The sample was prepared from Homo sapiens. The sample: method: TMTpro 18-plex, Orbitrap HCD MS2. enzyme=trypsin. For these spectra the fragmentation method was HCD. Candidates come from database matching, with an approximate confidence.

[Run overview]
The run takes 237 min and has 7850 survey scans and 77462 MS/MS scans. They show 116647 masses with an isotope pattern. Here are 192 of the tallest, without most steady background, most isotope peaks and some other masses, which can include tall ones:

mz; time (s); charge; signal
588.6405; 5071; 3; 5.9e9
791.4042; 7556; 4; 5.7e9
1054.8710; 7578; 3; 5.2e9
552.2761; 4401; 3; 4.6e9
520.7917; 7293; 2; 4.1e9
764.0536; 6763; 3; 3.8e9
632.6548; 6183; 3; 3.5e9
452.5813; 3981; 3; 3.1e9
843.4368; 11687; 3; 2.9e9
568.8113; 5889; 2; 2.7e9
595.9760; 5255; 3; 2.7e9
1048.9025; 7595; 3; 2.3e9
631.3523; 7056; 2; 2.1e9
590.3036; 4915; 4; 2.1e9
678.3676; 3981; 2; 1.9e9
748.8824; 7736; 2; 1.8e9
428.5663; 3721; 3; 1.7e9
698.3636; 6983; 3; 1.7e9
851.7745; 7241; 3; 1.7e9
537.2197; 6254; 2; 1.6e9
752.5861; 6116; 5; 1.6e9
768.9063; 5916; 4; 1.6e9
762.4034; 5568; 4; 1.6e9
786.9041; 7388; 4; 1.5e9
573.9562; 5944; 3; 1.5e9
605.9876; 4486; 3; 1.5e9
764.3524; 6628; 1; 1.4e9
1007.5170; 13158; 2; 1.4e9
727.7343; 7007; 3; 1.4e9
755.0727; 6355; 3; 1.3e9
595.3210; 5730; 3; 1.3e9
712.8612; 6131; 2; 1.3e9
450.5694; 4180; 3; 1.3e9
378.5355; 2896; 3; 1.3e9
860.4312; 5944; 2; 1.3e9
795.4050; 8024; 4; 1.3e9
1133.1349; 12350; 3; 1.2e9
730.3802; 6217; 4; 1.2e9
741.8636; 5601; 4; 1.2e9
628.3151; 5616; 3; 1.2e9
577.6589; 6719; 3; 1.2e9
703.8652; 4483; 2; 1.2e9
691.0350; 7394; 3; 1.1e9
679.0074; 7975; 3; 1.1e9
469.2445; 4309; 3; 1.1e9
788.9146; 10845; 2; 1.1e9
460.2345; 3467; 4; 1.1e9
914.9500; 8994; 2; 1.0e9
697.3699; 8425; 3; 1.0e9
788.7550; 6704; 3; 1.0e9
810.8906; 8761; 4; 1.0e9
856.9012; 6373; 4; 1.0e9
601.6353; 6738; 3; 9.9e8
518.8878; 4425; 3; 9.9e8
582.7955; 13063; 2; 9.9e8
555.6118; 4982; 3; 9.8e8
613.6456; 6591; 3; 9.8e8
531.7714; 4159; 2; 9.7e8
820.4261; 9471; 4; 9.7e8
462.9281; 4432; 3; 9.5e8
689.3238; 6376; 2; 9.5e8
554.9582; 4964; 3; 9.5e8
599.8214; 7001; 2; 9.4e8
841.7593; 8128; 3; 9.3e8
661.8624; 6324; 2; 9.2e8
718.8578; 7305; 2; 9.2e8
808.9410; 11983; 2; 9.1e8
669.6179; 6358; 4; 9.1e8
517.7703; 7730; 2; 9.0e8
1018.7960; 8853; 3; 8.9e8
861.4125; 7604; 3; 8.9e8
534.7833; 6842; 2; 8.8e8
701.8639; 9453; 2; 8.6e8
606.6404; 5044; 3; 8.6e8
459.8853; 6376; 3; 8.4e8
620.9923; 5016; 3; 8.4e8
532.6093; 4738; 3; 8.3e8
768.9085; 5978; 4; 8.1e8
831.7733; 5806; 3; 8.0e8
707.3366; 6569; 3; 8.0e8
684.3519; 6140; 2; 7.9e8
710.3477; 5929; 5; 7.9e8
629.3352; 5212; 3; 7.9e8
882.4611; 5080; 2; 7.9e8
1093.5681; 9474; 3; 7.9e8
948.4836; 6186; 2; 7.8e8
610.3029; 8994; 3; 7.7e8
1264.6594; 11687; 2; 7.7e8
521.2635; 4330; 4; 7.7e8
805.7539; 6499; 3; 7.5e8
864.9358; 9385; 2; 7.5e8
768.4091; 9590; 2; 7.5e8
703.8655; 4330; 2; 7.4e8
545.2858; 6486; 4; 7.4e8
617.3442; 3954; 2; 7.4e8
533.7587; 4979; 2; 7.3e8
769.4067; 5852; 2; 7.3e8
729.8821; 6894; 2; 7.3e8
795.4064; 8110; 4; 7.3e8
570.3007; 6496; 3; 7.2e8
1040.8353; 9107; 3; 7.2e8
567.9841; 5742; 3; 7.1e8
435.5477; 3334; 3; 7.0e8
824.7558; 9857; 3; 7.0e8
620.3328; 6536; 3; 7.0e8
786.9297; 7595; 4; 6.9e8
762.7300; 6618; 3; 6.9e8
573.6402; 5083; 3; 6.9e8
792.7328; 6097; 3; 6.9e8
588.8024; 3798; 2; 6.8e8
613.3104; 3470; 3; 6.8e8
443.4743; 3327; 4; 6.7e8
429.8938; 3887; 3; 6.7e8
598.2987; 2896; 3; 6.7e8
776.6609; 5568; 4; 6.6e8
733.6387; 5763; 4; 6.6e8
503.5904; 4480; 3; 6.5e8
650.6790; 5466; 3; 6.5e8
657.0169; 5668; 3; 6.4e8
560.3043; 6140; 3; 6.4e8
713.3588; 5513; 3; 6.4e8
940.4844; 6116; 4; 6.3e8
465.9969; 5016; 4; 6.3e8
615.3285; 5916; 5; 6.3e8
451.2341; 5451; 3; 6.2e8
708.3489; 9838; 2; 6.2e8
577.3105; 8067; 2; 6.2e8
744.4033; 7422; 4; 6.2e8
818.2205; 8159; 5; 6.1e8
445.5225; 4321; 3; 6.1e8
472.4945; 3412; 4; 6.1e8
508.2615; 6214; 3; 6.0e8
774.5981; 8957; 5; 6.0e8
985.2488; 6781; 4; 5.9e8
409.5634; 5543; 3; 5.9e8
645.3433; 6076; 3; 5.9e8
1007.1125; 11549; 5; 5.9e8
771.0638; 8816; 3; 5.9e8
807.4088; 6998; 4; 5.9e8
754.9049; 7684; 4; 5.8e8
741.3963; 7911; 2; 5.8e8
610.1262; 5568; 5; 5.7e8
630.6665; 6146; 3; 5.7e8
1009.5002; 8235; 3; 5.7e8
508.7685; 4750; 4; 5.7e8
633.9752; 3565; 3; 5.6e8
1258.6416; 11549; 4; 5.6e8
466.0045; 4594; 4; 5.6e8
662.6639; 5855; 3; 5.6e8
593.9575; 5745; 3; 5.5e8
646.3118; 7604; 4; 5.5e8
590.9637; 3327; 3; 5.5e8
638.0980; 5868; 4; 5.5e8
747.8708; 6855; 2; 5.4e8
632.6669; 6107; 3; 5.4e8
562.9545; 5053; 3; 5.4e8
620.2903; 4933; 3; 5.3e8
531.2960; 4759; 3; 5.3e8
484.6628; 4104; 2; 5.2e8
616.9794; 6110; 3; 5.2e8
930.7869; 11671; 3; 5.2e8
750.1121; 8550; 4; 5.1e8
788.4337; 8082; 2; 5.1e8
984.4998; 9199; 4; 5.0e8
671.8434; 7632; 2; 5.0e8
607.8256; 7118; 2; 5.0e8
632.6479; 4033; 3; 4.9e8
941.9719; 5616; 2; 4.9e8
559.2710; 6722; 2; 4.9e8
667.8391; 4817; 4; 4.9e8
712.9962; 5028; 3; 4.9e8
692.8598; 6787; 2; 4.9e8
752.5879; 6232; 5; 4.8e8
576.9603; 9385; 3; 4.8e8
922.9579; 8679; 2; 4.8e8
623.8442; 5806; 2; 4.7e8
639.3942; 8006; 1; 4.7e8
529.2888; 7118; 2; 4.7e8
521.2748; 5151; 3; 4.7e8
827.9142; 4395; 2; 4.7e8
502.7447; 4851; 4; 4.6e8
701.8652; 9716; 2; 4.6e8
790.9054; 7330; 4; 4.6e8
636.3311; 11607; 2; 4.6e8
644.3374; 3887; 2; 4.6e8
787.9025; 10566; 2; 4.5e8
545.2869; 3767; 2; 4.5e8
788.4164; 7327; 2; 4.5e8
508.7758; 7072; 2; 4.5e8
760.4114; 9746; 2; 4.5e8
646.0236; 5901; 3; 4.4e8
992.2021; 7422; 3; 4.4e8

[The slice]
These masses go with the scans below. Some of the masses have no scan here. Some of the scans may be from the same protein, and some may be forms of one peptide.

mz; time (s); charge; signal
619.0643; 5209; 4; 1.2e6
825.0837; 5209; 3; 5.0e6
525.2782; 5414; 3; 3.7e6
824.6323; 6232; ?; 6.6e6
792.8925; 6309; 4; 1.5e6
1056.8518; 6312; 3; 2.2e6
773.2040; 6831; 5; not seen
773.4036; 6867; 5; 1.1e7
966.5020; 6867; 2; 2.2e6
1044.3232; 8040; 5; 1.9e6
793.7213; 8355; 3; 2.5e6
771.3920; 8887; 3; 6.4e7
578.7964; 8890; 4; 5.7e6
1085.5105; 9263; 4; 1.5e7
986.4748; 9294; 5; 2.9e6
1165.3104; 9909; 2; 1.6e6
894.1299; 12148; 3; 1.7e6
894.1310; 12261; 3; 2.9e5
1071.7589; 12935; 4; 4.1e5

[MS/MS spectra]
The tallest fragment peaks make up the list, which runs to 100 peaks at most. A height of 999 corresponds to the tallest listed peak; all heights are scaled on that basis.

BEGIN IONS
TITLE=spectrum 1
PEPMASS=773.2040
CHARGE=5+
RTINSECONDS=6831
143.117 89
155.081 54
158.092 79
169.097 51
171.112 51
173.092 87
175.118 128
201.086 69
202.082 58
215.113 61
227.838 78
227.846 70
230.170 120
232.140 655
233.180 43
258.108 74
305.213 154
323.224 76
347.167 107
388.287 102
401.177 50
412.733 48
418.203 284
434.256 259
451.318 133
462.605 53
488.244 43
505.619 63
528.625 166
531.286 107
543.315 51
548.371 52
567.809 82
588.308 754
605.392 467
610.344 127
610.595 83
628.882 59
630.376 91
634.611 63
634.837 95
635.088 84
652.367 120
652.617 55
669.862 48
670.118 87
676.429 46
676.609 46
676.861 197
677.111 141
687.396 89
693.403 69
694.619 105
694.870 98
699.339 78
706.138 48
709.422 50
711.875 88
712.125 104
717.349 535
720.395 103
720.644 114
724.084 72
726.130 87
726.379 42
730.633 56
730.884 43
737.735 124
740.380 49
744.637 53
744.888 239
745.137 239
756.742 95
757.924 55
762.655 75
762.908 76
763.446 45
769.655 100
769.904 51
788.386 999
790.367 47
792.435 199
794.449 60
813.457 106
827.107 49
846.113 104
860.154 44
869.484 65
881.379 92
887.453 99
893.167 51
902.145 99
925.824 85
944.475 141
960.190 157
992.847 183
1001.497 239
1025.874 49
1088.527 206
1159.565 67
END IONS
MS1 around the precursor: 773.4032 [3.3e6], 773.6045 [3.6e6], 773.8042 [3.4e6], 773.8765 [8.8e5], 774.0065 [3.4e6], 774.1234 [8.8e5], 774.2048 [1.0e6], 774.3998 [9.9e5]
Fragment annotation:
y1: 175.118
y2: 232.140
b1: 434.256
b3: 630.376
b4: 687.396
b5++: 412.733
b6++: 628.882
b7++: 693.403
b7+++: 462.605
b8++: 757.924
b8+++: 505.619
b11+++: 737.735
b12+++: 756.742
b15+++: 827.107
b16+++: 846.113
b18+++: 902.145
b19+++: 925.824
b22+++: 992.847
b23+++: 1025.874
y1-NH3: 158.092
y2-NH3: 215.113
y7-NH3: 699.339
b9-H3PO4++: 792.435
internal-SGG: 202.082
internal-AEG: 258.108
whole tag: 305.213
Possible identities:
1) (tmtpro)-EPVGHK(tmtpro)EES(ph)PK(tmtpro)GPGGGPAASGGVAEGIANGR, probability 0.90
2) (tmtpro)-EPVGHK(tmtpro)EESPK(tmtpro)GPGGGPAAS(ph)GGVAEGIANGR, probability 0.05
Same sequence; the site is what is uncertain.

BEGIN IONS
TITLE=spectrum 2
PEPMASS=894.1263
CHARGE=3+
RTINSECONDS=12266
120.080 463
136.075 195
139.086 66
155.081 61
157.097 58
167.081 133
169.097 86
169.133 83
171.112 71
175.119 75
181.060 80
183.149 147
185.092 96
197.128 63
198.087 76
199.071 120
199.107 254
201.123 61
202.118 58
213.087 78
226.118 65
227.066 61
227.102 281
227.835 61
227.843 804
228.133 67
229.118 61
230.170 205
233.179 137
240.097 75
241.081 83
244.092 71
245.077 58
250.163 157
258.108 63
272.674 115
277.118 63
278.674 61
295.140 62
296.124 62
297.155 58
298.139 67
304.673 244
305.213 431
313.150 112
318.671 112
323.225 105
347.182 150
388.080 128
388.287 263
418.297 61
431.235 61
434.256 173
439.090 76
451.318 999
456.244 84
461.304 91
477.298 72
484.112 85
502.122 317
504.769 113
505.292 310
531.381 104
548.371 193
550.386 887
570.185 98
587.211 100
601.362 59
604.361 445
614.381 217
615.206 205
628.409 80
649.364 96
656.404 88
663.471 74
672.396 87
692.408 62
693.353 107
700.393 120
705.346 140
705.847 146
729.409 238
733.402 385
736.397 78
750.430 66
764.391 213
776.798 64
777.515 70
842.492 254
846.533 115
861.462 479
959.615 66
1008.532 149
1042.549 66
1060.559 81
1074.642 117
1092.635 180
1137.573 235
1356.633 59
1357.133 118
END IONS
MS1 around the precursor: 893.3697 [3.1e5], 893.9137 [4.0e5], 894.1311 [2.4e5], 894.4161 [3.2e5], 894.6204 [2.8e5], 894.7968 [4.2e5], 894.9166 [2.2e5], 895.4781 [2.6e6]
Fragment annotation:
y1: 451.318
y2: 550.386
y3: 663.471
y4: 777.515
b1: 434.256
b2: 505.292
b3: 604.361
b4: 733.402
b5: 861.462
b6: 1008.532
b7: 1137.573
y5-H3PO4: 846.533
y6-H3PO4: 959.615
y7-H3PO4: 1074.642
a2: 477.298
imm F: 120.080
whole tag: 305.213
Possible identities:
1) (tmtpro)-EAVEQFESQGVDLS(ph)NIVK(tmtpro), probability 0.99

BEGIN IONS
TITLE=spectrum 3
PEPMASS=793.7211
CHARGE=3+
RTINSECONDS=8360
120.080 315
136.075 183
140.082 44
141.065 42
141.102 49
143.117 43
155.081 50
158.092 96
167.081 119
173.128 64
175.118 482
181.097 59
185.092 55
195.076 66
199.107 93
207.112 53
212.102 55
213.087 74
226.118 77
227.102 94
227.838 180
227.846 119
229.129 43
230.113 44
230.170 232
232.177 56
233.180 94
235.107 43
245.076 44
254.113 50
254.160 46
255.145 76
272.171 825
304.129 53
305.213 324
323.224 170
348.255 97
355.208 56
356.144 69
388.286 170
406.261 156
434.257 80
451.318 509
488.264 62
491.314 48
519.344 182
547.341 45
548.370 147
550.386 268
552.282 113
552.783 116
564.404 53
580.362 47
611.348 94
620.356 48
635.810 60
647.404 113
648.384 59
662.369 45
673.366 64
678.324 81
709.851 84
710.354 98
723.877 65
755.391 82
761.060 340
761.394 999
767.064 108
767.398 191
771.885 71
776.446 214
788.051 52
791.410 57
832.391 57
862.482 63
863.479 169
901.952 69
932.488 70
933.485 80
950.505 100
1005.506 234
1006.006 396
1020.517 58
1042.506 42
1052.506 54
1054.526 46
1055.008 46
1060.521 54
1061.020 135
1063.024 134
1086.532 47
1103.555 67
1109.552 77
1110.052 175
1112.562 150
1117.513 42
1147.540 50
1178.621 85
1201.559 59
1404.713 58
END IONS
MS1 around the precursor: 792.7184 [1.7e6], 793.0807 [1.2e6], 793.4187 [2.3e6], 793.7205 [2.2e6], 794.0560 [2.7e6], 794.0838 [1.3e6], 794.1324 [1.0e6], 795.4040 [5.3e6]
Fragment annotation:
y1: 175.118
y2: 272.171
b1: 406.261
b2: 519.344
b3: 647.404
b5: 863.479
b6: 950.505
b8: 1178.621
y1-NH3: 158.092
y2-H2O: 254.160
y2-NH3: 255.145
y3-H3PO4: 355.208
y9-H3PO4: 1103.555
y9-H3PO4++: 552.282
y12-H3PO4++: 709.851
b6-NH3: 933.485
b15-H3PO4++: 1005.506
precursor-H3PO4+++: 761.060
precursor-NH3+++: 788.051
imm F: 120.080
whole tag: 305.213
y9-H3PO4++ iso1: 552.783
y12-H3PO4++ iso1: 710.354
b15-H3PO4++ iso1: 1006.006
Possible identities:
1) (tmtpro)-TLQTDSIDSFETQRT(ph)PR, probability 0.98

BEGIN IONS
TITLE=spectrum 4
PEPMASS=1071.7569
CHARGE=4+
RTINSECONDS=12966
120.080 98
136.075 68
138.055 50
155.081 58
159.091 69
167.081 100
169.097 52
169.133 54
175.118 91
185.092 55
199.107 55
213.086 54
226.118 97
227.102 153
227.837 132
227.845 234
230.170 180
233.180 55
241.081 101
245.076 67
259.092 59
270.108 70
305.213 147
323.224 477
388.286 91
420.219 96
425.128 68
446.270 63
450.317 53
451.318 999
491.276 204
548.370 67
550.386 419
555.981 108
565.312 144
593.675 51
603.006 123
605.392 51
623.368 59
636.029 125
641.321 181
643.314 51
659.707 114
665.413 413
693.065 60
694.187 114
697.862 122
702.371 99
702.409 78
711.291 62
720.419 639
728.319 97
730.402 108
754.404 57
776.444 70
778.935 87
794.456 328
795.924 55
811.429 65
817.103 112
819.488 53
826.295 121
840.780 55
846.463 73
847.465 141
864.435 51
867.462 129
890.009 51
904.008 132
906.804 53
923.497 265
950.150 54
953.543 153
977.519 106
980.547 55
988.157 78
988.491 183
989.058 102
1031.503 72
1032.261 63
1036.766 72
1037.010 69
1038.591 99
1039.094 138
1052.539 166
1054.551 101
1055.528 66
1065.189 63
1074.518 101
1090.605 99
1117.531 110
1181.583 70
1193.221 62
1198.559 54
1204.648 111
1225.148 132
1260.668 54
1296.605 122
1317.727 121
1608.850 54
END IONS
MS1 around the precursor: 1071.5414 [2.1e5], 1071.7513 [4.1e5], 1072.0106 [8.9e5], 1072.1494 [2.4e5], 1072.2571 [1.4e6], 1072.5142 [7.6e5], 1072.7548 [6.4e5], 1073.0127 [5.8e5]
Fragment annotation:
y1: 451.318
y3: 623.368
y4: 720.419
y5: 819.488
b2: 491.276
b4: 702.371
b5++: 420.219
b9++: 641.321
b10++: 697.862
b11++: 754.404
b12: 1608.850
y4-H2O: 702.409
y18-H2O++: 1117.531
b12-H2O++: 795.924
internal-PGA: 226.118
internal-PGD: 270.108
internal-PC(cam)S(ph)PGD: 694.187
imm W: 159.091
whole tag: 305.213
Possible identities:
1) (tmtpro)-ADPNHLVDDLLTPC(cam)S(ph)PGDPGAIEM(ox)TWM(ox)DVPGDK(tmtpro), probability 0.55
2) (tmtpro)-ADPNHLVDDLLT(ph)PC(cam)SPGDPGAIEM(ox)TWM(ox)DVPGDK(tmtpro), probability 0.25
3) (tmtpro)-ADPNHLVDDLLTPC(cam)SPGDPGAIEM(ox)T(ph)WM(ox)DVPGDK(tmtpro), probability 0.05
Same sequence; the site is what is uncertain.

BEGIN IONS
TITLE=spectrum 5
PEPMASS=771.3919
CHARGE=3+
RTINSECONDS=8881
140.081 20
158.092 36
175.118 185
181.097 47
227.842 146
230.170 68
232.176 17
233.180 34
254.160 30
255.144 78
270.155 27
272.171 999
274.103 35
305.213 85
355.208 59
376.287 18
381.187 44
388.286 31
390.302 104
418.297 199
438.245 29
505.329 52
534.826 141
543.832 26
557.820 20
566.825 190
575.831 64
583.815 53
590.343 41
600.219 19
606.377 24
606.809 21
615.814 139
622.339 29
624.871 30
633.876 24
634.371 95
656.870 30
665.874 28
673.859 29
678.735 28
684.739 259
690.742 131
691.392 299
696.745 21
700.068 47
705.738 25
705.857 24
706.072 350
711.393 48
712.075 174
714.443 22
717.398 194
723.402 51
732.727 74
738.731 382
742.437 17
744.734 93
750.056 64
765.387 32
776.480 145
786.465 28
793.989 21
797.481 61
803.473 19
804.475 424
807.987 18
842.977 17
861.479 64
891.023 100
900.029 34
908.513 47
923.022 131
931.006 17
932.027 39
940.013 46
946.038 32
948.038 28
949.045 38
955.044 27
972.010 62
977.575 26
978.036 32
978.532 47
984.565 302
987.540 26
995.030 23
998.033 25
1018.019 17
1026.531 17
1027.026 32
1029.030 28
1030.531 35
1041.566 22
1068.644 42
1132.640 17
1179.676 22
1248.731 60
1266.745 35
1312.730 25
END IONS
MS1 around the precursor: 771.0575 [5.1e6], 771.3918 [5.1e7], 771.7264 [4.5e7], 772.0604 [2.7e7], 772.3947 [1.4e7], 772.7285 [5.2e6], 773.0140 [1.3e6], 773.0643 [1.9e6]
Fragment annotation:
y1: 175.118
y2: 272.171
y4: 600.219
y7++: 615.814
b1: 418.297
b2: 505.329
b3: 634.371
b4: 691.392
b5: 804.475
y1-NH3: 158.092
y2-H2O: 254.160
y2-NH3: 255.144
y3-H3PO4: 355.208
y7-H3PO4: 1132.640
y7-H3PO4++: 566.825
y7-CH4SO++: 583.815
y7-H2O++: 606.809
y9-H3PO4++: 705.857
b5-H2O: 786.465
b7-H3PO4: 984.565
b10-H3PO4++: 807.987
b12-H3PO4++: 972.010
a1: 390.302
a3: 606.377
a5: 776.480
precursor-H3PO4+++: 738.731
precursor-CH4SO+++: 750.056
precursor-H2O+++: 765.387
internal-SEG: 274.103
whole tag: 305.213
Possible identities:
1) (tmtpro)-ISEGLPT(ph)PTK(tmtpro)M(ox)T(ph)PR, probability 0.99

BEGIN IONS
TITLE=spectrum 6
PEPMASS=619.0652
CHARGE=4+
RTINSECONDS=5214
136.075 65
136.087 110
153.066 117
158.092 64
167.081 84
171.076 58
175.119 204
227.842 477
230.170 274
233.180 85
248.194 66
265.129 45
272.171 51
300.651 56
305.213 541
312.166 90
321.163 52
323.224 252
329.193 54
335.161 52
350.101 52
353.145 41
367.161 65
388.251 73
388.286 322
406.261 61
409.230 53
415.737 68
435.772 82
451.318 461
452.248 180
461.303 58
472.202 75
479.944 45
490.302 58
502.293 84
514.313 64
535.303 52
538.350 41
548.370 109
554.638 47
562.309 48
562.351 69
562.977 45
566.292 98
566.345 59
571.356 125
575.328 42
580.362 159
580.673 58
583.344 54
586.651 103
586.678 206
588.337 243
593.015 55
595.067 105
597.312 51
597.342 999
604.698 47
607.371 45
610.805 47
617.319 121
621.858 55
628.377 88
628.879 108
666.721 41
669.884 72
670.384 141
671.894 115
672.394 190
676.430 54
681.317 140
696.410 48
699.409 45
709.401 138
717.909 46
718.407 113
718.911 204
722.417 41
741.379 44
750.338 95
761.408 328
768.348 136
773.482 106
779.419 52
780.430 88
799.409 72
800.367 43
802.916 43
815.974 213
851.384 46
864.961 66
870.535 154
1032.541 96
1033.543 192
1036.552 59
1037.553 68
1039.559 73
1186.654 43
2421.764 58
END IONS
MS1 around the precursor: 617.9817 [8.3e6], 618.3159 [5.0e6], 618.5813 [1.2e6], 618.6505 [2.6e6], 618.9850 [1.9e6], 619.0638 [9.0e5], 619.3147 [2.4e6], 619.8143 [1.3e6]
Fragment annotation:
y1: 451.318
y2: 580.362
y3: 709.401
y4++: 571.356
y5++: 628.377
y6++: 671.894
y7++: 722.417
b1: 452.248
b2: 566.292
b3: 681.317
b4: 768.348
y2-H2O: 562.351
b2-CH4SO: 502.293
b3-CH4SO: 617.319
b4-H2O: 750.338
b5-CH4SO: 851.384
whole tag: 305.213
y5++ iso1: 628.879
Possible identities:
1) (tmtpro)-M(ox)NDSM(ox)DTSNK(tmtpro)EEK(tmtpro), probability 0.99

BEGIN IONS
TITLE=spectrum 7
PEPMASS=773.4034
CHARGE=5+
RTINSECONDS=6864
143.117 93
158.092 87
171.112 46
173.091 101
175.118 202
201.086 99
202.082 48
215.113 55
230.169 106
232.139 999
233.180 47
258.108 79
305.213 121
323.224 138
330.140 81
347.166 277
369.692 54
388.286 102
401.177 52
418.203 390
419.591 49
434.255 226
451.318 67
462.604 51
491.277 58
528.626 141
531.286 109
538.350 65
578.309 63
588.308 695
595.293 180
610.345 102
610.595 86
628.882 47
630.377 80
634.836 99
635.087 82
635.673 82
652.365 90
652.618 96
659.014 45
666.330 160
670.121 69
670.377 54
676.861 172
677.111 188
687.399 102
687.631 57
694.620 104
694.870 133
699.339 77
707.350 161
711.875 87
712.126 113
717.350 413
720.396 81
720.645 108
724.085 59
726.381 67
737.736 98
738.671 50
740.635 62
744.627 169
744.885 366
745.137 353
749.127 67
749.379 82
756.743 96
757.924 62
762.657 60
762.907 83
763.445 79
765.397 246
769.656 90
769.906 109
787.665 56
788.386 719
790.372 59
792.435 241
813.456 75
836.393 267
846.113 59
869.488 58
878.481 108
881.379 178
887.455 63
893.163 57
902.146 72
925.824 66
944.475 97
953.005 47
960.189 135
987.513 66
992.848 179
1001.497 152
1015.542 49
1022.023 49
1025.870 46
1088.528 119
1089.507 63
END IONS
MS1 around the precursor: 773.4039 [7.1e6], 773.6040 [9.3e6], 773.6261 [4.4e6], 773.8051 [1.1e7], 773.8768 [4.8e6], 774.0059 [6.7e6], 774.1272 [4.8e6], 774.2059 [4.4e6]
Compared with scan 1, the neutral mass is about 1.00 Da heavier. Shared peaks include that scan's b12+++, b16+++, b18+++, b19+++, b22+++, b23+++, y1 and y2.
Fragment annotation:
y1: 175.118
y2: 232.139
y3: 347.166
y4: 418.203
y5: 531.286
y6: 588.308
y7: 717.350
y8: 788.386
y9: 887.455
y10: 944.475
y11: 1001.497
y12: 1088.528
b1: 434.255
b3: 630.377
b4: 687.399
b6++: 628.882
b6+++: 419.591
b7+++: 462.604
b8++: 757.924
b11+++: 737.736
b12+++: 756.743
b16+++: 846.113
b18+++: 902.146
b19+++: 925.824
b22+++: 992.848
b23+++: 1025.870
y1-NH3: 158.092
y2-NH3: 215.113
y3-NH3: 330.140
y4-NH3: 401.177
y7-H2O: 699.339
b9-H3PO4++: 792.435
internal-VA-CO: 143.117
internal-VA: 171.112
internal-AE-CO: 173.091
internal-AE: 201.086
internal-SGG: 202.082
internal-AEG: 258.108
whole tag: 305.213
Possible identities:
1) (tmtpro)-EPVGHK(tmtpro)EES(ph)PK(tmtpro)GPGGGPAASGGVAEGIAN(deam)GR, probability 0.90

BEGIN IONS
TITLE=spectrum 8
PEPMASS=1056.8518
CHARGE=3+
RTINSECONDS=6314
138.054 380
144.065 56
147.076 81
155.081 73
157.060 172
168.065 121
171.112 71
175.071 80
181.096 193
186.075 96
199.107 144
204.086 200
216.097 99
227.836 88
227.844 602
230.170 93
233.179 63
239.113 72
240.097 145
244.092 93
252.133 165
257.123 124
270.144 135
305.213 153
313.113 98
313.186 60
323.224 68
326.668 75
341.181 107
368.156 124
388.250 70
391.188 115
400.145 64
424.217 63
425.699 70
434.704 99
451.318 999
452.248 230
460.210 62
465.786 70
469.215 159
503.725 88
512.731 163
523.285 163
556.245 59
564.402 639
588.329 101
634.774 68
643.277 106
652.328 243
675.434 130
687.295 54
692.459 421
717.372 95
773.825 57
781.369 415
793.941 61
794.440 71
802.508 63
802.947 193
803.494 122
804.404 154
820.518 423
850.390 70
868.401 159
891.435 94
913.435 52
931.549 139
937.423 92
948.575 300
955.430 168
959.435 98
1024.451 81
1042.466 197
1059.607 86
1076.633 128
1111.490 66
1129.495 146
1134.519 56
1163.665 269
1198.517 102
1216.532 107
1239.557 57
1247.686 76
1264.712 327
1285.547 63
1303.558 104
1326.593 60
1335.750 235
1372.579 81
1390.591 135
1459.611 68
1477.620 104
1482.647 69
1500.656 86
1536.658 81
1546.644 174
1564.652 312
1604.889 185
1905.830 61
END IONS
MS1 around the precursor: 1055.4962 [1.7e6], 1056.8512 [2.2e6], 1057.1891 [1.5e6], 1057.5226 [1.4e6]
Fragment annotation:
y1: 451.318
y2: 564.402
y3: 692.459
y4: 820.518
y5: 948.575
y6: 1076.633
y7: 1163.665
y8: 1264.712
y9: 1335.750
y12: 1604.889
y12++: 802.947
b1: 452.248
b2: 523.285
b3: 652.328
b4: 781.369
b5: 868.401
b6: 955.430
b7: 1042.466
b8: 1129.495
b9: 1216.532
b10: 1303.558
b11: 1390.591
b12: 1477.620
b13: 1564.652
y3-NH3: 675.434
y4-H2O: 802.508
y4-NH3: 803.494
y5-NH3: 931.549
y6-NH3: 1059.607
y8-NH3: 1247.686
y12-H2O++: 793.941
y12-NH3++: 794.440
b3-CH4SO: 588.329
b4-CH4SO: 717.372
b5-CH4SO: 804.404
b5-H2O: 850.390
b6-CH4SO: 891.435
b6-H2O: 937.423
b7-H2O: 1024.451
b8-H2O: 1111.490
b9-H2O: 1198.517
b10-CH4SO: 1239.557
b10-H2O: 1285.547
b11-CH4SO: 1326.593
b11-H2O: 1372.579
b12-H2O: 1459.611
b13-CH4SO: 1500.656
b13-H2O: 1546.644
a13: 1536.658
internal-SS-CO: 147.076
internal-SS-H2O: 157.060
internal-PT-CO: 171.112
internal-SS: 175.071
internal-PT-H2O: 181.096
internal-PT: 199.107
internal-SQ: 216.097
internal-PTA-H2O: 252.133
internal-QQ: 257.123
internal-PTA: 270.144
internal-PTAA: 341.181
whole tag: 305.213
Possible identities:
1) (tmtpro)-M(ox)AEESSSSSSSSSPTAATSQQQQLK(tmtpro), probability 0.99

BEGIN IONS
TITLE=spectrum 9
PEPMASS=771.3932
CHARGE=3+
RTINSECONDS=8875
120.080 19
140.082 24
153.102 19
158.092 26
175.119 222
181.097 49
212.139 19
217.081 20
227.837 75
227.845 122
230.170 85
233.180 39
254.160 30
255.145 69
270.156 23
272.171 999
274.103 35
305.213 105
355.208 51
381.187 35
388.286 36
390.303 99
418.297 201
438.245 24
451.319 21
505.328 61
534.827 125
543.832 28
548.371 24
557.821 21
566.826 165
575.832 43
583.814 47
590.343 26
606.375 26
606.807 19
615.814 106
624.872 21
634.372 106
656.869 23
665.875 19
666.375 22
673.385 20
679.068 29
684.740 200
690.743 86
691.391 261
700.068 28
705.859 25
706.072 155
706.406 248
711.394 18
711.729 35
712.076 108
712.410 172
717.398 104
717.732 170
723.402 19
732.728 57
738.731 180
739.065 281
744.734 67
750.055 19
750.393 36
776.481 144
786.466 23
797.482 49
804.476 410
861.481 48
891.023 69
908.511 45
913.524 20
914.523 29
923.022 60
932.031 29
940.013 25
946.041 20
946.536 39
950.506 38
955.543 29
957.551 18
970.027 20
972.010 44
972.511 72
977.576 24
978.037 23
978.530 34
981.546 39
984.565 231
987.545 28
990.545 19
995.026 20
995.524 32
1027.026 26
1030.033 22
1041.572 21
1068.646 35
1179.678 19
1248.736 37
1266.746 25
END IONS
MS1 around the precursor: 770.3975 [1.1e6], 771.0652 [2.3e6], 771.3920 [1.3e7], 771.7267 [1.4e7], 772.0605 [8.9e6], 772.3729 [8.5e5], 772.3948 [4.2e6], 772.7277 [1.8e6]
Same precursor as scan 5 and at about the same time. The peaks in common include that scan's b1, b2, b3, b4, b5, y1, y2 and y7++.
Fragment annotation:
y1: 175.119
y2: 272.171
y7++: 615.814
b1: 418.297
b2: 505.328
b3: 634.372
b4: 691.391
b5: 804.476
y1-NH3: 158.092
y2-H2O: 254.160
y2-NH3: 255.145
y3-H3PO4: 355.208
y7-H3PO4++: 566.826
y7-CH4SO++: 583.814
y7-H2O++: 606.807
y9-H3PO4++: 705.859
b4-H2O: 673.385
b5-H2O: 786.466
b7-H3PO4: 984.565
b12-H3PO4++: 972.010
a1: 390.303
a3: 606.375
a5: 776.481
precursor-H3PO4+++: 738.731
precursor-CH4SO+++: 750.055
internal-SE: 217.081
internal-SEG: 274.103
whole tag: 305.213
precursor-H3PO4+++ iso1: 739.065
precursor-CH4SO+++ iso1: 750.393
b12-H3PO4++ iso1: 972.511
Possible identities:
1) (tmtpro)-ISEGLPT(ph)PTK(tmtpro)M(ox)T(ph)PR, probability 0.95

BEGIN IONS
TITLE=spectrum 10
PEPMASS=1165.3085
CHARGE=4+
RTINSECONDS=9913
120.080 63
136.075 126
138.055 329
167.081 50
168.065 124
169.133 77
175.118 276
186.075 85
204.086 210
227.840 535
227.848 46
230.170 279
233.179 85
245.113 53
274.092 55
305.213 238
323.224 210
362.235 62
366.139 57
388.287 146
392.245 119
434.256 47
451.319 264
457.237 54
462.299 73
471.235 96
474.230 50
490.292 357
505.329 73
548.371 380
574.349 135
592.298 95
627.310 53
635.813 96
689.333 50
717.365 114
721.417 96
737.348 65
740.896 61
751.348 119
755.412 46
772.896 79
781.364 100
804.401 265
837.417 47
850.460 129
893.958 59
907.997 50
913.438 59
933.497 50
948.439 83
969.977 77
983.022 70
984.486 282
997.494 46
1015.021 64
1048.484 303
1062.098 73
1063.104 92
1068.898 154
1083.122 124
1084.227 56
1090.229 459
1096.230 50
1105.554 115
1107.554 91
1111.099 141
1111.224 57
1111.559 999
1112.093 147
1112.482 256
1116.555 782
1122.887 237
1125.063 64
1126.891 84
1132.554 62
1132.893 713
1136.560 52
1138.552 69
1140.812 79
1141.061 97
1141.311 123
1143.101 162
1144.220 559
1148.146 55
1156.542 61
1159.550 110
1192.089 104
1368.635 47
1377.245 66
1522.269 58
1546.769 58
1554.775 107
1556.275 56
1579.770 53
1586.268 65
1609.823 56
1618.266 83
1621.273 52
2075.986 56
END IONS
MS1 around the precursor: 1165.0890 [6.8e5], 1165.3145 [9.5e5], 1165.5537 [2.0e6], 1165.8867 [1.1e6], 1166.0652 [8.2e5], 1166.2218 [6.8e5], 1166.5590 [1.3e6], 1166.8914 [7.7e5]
Fragment annotation:
y1: 451.319
y2: 548.371
b1: 434.256
b5: 804.401
b6++: 471.235
b8++: 592.298
b9++: 635.813
b11++: 751.348
b14++: 913.438
b15++: 969.977
imm Y: 136.075
whole tag: 305.213
Possible identities:
1) (tmtpro)-EGPTDHLESAC(cam)PLNLPLQNNHTAADM(ox)YLS(ph)PVRS(ph)PK(tmtpro) isolated at M+1, probability 0.40
2) (tmtpro)-EGPTDHLESAC(cam)PLNLPLQNNHTAADM(ox)Y(ph)LSPVRS(ph)PK(tmtpro) isolated at M+1, probability 0.20
3) (tmtpro)-EGPTDHLESAC(cam)PLNLPLQNNHTAADM(ox)Y(ph)LS(ph)PVRSPK(tmtpro) isolated at M+1, probability 0.10
4) (tmtpro)-EGPTDHLESAC(cam)PLNLPLQNNHT(ph)AADM(ox)YLSPVRS(ph)PK(tmtpro) isolated at M+1, probability 0.05
5) something else, probability 0.25
Same sequence; the site is what is uncertain.

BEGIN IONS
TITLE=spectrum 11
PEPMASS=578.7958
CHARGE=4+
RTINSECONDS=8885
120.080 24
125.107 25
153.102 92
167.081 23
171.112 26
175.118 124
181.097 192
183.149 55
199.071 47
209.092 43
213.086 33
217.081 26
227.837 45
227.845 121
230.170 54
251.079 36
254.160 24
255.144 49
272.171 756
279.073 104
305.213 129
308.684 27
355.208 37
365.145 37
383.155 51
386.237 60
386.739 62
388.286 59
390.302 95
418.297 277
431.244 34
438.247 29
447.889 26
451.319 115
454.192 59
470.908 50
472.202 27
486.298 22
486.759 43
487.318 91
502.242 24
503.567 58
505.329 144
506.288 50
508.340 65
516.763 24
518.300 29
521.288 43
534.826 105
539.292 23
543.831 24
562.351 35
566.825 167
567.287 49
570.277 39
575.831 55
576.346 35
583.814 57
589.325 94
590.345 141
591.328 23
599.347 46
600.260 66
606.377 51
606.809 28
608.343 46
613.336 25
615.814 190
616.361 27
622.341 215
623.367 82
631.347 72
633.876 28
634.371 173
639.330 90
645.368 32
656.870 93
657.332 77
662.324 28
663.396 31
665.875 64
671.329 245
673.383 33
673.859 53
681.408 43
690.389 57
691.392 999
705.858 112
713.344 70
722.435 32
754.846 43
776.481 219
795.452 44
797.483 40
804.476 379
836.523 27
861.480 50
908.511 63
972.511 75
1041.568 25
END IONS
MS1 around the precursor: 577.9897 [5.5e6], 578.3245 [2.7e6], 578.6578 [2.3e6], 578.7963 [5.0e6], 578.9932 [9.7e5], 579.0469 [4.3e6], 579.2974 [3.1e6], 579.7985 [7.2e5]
Same neutral mass as scan 5, at another charge and at about the same time. Recurring here: that scan's b1, b2, b3, b4, b5, y1, y2 and y7++.
Fragment annotation:
y1: 175.118
y2: 272.171
y5++: 516.763
y6++: 567.287
y7++: 615.814
y9++: 754.846
y9+++: 503.567
b1: 418.297
b2: 505.329
b3: 634.371
b4: 691.392
b5: 804.476
y2-H2O: 254.160
y2-NH3: 255.144
y3-H3PO4: 355.208
y4-H3PO4: 502.242
y6-H3PO4++: 518.300
y7-H3PO4++: 566.825
y7-CH4SO++: 583.814
y7-H2O++: 606.809
y8-H3PO4++: 657.332
y9-H3PO4++: 705.858
b2-H2O: 487.318
b3-H2O: 616.361
b4-H2O: 673.383
a1: 390.302
a3: 606.377
a4: 663.396
a5: 776.481
internal-GL: 171.112
internal-SE-H2O: 199.071
internal-SE: 217.081
internal-PT(ph)-CO: 251.079
internal-PT(ph): 279.073
whole tag: 305.213
Possible identities:
1) (tmtpro)-ISEGLPT(ph)PTK(tmtpro)M(ox)T(ph)PR, probability 0.99

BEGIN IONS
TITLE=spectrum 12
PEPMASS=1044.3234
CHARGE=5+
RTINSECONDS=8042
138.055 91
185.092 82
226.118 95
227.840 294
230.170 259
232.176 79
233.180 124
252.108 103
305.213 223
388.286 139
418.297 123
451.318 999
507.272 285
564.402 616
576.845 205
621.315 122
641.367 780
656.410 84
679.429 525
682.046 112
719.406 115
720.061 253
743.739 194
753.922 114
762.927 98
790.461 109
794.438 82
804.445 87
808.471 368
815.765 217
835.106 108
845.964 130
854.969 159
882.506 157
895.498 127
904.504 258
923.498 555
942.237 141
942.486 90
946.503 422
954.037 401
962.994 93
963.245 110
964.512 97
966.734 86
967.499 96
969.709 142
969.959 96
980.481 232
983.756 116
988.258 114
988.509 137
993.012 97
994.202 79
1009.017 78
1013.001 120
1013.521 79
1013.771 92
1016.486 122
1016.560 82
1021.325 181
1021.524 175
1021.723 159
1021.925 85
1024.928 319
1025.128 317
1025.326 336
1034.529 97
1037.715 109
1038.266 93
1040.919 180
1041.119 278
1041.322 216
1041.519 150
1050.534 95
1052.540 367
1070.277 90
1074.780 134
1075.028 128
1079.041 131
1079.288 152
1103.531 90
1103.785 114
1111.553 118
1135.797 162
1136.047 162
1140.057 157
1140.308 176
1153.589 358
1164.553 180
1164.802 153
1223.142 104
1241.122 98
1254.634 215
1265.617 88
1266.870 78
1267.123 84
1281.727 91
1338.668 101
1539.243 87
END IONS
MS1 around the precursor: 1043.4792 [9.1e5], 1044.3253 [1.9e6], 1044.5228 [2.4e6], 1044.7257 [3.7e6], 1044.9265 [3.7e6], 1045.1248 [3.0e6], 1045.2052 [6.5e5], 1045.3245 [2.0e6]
Fragment annotation:
y1: 451.318
y2: 564.402
y3: 679.429
y4: 808.471
y5: 923.498
y6: 1052.540
y7: 1153.589
y8: 1254.634
b2: 507.272
b4: 621.315
b6++: 576.845
b7: 1281.727
b7++: 641.367
b9++: 753.922
b10++: 804.445
b11++: 854.969
b12++: 904.504
b13++: 954.037
b14+++: 682.046
b15+++: 720.061
b16+++: 743.739
b18++: 1223.142
b18+++: 815.765
b21+++: 1016.560
y4-H2O: 790.461
y6-H2O: 1034.529
b11-H2O++: 845.964
b12-H2O++: 895.498
precursor-NH3^5: 1040.919
internal-PQ: 226.118
internal-HN: 252.108
whole tag: 305.213
precursor-NH3^5 iso1: 1041.119
precursor-NH3^5 iso2: 1041.322
precursor-NH3^5 iso3: 1041.519
Possible identities:
1) (tmtpro)-SDGGVK(tmtpro)EPQTTVVHNATDGIK(tmtpro)GS(ph)TESC(cam)NTTTEDEDLK(tmtpro), probability 0.35
2) (tmtpro)-SDGGVK(tmtpro)EPQTTVVHNATDGIK(tmtpro)GSTES(ph)C(cam)NTTTEDEDLK(tmtpro), probability 0.30
3) (tmtpro)-SDGGVK(tmtpro)EPQTTVVHNATDGIK(tmtpro)GST(ph)ESC(cam)NTTTEDEDLK(tmtpro), probability 0.15
4) (tmtpro)-SDGGVK(tmtpro)EPQTTVVHNATDGIK(tmtpro)GSTESC(cam)NT(ph)TTEDEDLK(tmtpro), probability 0.10
Same sequence; the site is what is uncertain.

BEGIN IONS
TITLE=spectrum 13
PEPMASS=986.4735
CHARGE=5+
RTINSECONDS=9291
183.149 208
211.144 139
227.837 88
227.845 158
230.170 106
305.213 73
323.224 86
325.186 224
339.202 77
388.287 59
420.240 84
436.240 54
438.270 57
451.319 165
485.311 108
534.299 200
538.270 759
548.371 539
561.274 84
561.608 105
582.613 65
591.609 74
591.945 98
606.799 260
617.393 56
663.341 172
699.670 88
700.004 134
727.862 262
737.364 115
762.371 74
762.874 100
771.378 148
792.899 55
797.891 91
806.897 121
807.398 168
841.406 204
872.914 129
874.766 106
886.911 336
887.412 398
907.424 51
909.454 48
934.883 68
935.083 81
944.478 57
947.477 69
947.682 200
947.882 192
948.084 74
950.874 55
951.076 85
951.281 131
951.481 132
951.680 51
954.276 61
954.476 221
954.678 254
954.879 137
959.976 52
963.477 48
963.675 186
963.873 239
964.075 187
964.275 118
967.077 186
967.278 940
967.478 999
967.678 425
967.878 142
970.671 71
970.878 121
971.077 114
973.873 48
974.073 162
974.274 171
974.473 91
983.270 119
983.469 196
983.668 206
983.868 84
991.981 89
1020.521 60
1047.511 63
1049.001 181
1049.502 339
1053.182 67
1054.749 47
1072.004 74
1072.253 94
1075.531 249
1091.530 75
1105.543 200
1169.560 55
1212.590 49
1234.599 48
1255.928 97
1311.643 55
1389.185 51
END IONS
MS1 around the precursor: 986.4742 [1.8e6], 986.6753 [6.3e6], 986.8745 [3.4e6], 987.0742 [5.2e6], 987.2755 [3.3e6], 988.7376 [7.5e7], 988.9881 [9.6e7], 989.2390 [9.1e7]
Fragment annotation:
y1: 451.319
y2: 548.371
y4++: 436.240
y6++: 534.299
y7: 1234.599
b1: 420.240
b7: 1075.531
b7++: 538.270
b8: 1212.590
b8++: 606.799
b9++: 663.341
b10++: 727.862
b11++: 771.378
b12++: 806.897
b13++: 886.911
b13+++: 591.609
b15++: 991.981
b16++: 1049.001
b16+++: 699.670
b17++: 1105.543
b17+++: 737.364
y3-H3PO4: 617.393
y6-H3PO4++: 485.311
b11-H2O++: 762.371
b12-H2O++: 797.891
b15-NH3++: 983.469
internal-PLN: 325.186
internal-PLQ: 339.202
internal-PLNL: 438.270
whole tag: 305.213
b13+++ iso1: 591.945
b16+++ iso1: 700.004
b11-H2O++ iso1: 762.874
b12++ iso1: 807.398
b13++ iso1: 887.412
b16++ iso1: 1049.502
Possible identities:
1) (tmtpro)-DREGPTDHLESAC(cam)PLNLPLQNNHTAADM(ox)YLS(ph)PVRS(ph)PK(tmtpro), probability 0.65
2) (tmtpro)-DREGPTDHLESAC(cam)PLNLPLQNNHT(ph)AADM(ox)YLSPVRS(ph)PK(tmtpro), probability 0.30
Same sequence; the site is what is uncertain.

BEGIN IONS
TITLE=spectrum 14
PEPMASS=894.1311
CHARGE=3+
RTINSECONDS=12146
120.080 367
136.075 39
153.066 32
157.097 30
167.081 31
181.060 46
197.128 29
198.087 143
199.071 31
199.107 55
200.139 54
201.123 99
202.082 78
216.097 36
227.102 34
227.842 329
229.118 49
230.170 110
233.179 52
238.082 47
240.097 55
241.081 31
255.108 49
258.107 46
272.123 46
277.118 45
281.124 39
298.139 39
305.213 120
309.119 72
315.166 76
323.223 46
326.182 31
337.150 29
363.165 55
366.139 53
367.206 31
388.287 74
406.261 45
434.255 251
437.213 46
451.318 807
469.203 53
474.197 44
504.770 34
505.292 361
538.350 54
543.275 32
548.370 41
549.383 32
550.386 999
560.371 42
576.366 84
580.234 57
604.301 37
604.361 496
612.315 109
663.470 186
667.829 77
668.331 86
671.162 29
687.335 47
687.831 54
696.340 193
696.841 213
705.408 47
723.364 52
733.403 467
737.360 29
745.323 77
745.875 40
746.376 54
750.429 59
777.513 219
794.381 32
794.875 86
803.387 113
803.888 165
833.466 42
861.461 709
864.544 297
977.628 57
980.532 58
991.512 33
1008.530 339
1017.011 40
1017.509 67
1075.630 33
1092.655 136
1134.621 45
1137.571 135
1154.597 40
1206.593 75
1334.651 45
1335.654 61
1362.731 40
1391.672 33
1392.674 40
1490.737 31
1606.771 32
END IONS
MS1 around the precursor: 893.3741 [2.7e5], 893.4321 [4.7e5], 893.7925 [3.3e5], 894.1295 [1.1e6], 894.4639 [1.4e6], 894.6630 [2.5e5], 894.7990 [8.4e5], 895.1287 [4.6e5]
Same precursor as scan 2, but 2 min earlier. A modification may sit on another residue here, which would move the fragments between the two sites. Shared peaks include scan 2's b4, b5, b6, b7, y1, y2, y3 and y4.
Fragment annotation:
y1: 451.318
y2: 550.386
y3: 663.470
y4: 777.513
y5: 864.544
y6: 977.628
y7: 1092.655
b1: 434.255
b2: 505.292
b3: 604.361
b4: 733.403
b5: 861.461
b6: 1008.530
b7: 1137.571
y7-NH3: 1075.630
b8-H3PO4: 1206.593
b9-H3PO4: 1334.651
b10-H3PO4: 1391.672
b11-H3PO4: 1490.737
a1: 406.261
a3: 576.366
a4: 705.408
a5: 833.466
a6: 980.532
internal-GV: 157.097
internal-LS: 201.123
internal-SN: 202.082
internal-VE: 229.118
internal-EQ-H2O: 240.097
internal-EQ: 258.107
internal-GVD: 272.123
internal-FE: 277.118
internal-LSN: 315.166
imm F: 120.080
whole tag: 305.213
b9-H3PO4 iso1: 1335.654
b10-H3PO4 iso1: 1392.674
Possible identities:
1) (tmtpro)-EAVEQFES(ph)QGVDLSNIVK(tmtpro), probability 0.99

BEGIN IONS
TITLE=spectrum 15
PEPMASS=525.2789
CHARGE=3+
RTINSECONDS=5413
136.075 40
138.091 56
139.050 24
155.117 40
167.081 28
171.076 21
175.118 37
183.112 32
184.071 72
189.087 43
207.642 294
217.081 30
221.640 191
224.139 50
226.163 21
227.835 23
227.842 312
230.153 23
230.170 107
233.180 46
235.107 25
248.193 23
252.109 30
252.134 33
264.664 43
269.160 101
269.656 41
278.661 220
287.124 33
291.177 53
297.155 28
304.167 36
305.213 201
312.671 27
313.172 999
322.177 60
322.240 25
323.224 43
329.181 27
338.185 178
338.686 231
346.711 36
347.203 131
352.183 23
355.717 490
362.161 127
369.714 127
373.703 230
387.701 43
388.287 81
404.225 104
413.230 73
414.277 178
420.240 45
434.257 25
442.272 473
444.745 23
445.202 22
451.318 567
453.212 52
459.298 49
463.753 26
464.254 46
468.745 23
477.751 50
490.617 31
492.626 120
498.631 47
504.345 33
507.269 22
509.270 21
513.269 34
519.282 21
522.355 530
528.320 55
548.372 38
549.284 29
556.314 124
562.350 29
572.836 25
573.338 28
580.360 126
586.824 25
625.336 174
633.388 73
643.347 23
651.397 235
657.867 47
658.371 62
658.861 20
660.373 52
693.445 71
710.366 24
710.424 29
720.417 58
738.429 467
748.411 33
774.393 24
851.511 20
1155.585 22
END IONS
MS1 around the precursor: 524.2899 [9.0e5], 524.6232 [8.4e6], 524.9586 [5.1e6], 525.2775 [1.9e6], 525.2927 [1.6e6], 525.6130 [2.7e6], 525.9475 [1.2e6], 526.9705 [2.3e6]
Fragment annotation:
y1: 451.318
y1++: 226.163
y2: 522.355
y3: 651.397
y4: 738.429
y4++: 369.714
y5: 851.511
b1: 442.272
b1++: 221.640
b2: 556.314
b2++: 278.661
b3++: 362.161
y2-H2O: 504.345
y3-H2O: 633.388
y4-H2O: 720.417
b2-H2O++: 269.656
b3-H3PO4: 625.336
b3-H3PO4++: 313.172
b5-H3PO4++: 413.230
b5-H2O++: 453.212
b6-H3PO4++: 477.751
b7-H3PO4++: 513.269
a1: 414.277
a2: 528.320
internal-SE-CO: 189.087
internal-SE: 217.081
whole tag: 305.213
Possible identities:
1) (tmtpro)-HNS(ph)ISEAK(tmtpro), probability 0.98

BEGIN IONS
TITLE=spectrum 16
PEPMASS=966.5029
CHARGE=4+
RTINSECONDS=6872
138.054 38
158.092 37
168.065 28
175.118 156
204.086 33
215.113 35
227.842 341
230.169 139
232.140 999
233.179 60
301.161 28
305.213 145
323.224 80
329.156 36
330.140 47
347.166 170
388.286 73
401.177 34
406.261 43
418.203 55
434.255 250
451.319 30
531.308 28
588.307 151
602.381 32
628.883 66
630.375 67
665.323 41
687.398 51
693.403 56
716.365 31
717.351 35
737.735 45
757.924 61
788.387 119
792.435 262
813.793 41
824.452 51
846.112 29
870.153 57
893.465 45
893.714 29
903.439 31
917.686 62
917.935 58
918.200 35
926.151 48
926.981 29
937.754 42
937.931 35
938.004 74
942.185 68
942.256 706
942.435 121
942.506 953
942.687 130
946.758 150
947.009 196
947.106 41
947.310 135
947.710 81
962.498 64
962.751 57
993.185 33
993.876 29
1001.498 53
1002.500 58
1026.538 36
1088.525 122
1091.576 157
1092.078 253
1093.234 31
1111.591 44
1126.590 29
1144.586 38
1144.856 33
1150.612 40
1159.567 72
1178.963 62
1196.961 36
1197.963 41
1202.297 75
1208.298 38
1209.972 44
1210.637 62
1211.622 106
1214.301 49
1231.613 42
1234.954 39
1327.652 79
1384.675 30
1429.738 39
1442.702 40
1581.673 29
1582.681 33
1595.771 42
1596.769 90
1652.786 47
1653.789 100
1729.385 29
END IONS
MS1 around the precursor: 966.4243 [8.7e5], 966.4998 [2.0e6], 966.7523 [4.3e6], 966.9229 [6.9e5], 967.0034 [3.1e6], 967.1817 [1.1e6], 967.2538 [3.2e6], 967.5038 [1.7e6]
Same neutral mass as scan 7, in a different charge state and at about the same time. The peaks in common include scan 7's y2, y3, y4, y6, y7, y8, y11 and y12.
Fragment annotation:
y1: 175.118
y2: 232.140
y3: 347.166
y4: 418.203
y6: 588.307
y7: 717.351
y8: 788.387
y11: 1001.498
y12: 1088.525
y13: 1159.567
y15: 1327.652
y16: 1384.675
y19: 1595.771
y20: 1652.786
y22++: 1091.576
b1: 434.255
b2: 531.308
b3: 630.375
b4: 687.398
b5: 824.452
b6++: 628.883
b7++: 693.403
b8++: 757.924
b11+++: 737.735
b16+++: 846.112
y1-NH3: 158.092
y2-NH3: 215.113
y3-H2O: 329.156
y3-NH3: 330.140
y4-NH3: 401.177
b9-H3PO4++: 792.435
a1: 406.261
a3: 602.381
whole tag: 305.213
y11 iso1: 1002.500
y22++ iso1: 1092.078
Possible identities:
1) (tmtpro)-EPVGHK(tmtpro)EES(ph)PK(tmtpro)GPGGGPAASGGVAEGIAN(deam)GR, probability 0.90

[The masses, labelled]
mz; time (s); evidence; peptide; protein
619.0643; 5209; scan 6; (tmtpro)-M(ox)NDSM(ox)DTSNK(tmtpro)EEK(tmtpro); RB1
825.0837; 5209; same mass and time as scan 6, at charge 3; (tmtpro)-M(ox)NDSM(ox)DTSNK(tmtpro)EEK(tmtpro); RB1
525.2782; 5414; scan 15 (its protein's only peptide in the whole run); (tmtpro)-HNS(ph)ISEAK(tmtpro); PLCB3 (rests on one peptide)
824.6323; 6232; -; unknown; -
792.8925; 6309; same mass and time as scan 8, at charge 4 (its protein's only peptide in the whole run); (tmtpro)-M(ox)AEESSSSSSSSSPTAATSQQQQLK(tmtpro); CUL4B (rests on one peptide)
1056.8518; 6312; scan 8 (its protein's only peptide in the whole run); (tmtpro)-M(ox)AEESSSSSSSSSPTAATSQQQQLK(tmtpro); CUL4B (rests on one peptide)
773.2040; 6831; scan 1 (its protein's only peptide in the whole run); (tmtpro)-EPVGHK(tmtpro)EES(ph)PK(tmtpro)GPGGGPAASGGVAEGIANGR (site uncertain); STOX2 (rests on one peptide)
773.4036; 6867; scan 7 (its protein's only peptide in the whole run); (tmtpro)-EPVGHK(tmtpro)EES(ph)PK(tmtpro)GPGGGPAASGGVAEGIAN(deam)GR; STOX2 (rests on one peptide)
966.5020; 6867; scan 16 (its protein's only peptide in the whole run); (tmtpro)-EPVGHK(tmtpro)EES(ph)PK(tmtpro)GPGGGPAASGGVAEGIAN(deam)GR; STOX2 (rests on one peptide)
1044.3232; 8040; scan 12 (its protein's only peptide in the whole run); (tmtpro)-SDGGVK(tmtpro)EPQTTVVHNATDGIK(tmtpro)GS(ph)TESC(cam)NTTTEDEDLK(tmtpro) (site uncertain); CAMK2G (rests on one peptide)
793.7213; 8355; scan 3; (tmtpro)-TLQTDSIDSFETQRT(ph)PR; RB1
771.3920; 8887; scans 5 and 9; (tmtpro)-ISEGLPT(ph)PTK(tmtpro)M(ox)T(ph)PR; RB1
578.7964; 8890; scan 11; (tmtpro)-ISEGLPT(ph)PTK(tmtpro)M(ox)T(ph)PR; RB1
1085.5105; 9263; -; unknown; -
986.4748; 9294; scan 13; (tmtpro)-DREGPTDHLESAC(cam)PLNLPLQNNHTAADM(ox)YLS(ph)PVRS(ph)PK(tmtpro) (site uncertain); RB1
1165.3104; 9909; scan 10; (tmtpro)-EGPTDHLESAC(cam)PLNLPLQNNHTAADM(ox)YLS(ph)PVRS(ph)PK(tmtpro) isolated at M+1 (only a guess); RB1, if the peptide is right
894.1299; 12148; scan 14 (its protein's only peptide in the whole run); (tmtpro)-EAVEQFES(ph)QGVDLSNIVK(tmtpro); ARMC6 (rests on one peptide)
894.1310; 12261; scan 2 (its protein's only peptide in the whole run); (tmtpro)-EAVEQFESQGVDLS(ph)NIVK(tmtpro); ARMC6 (rests on one peptide)
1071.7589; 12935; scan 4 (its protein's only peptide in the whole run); (tmtpro)-ADPNHLVDDLLTPC(cam)S(ph)PGDPGAIEM(ox)TWM(ox)DVPGDK(tmtpro) (site uncertain); VPS4B (rests on one peptide)

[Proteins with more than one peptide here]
- Scans 3, 5, 6, 9, 11 and 13: 4 peptides of Retinoblastoma-associated protein (RB1, P06400). These scans cover residues 342-358, 578-614, 815-828 and 916-928 of its 928 residues. Scan 10 may belong here too.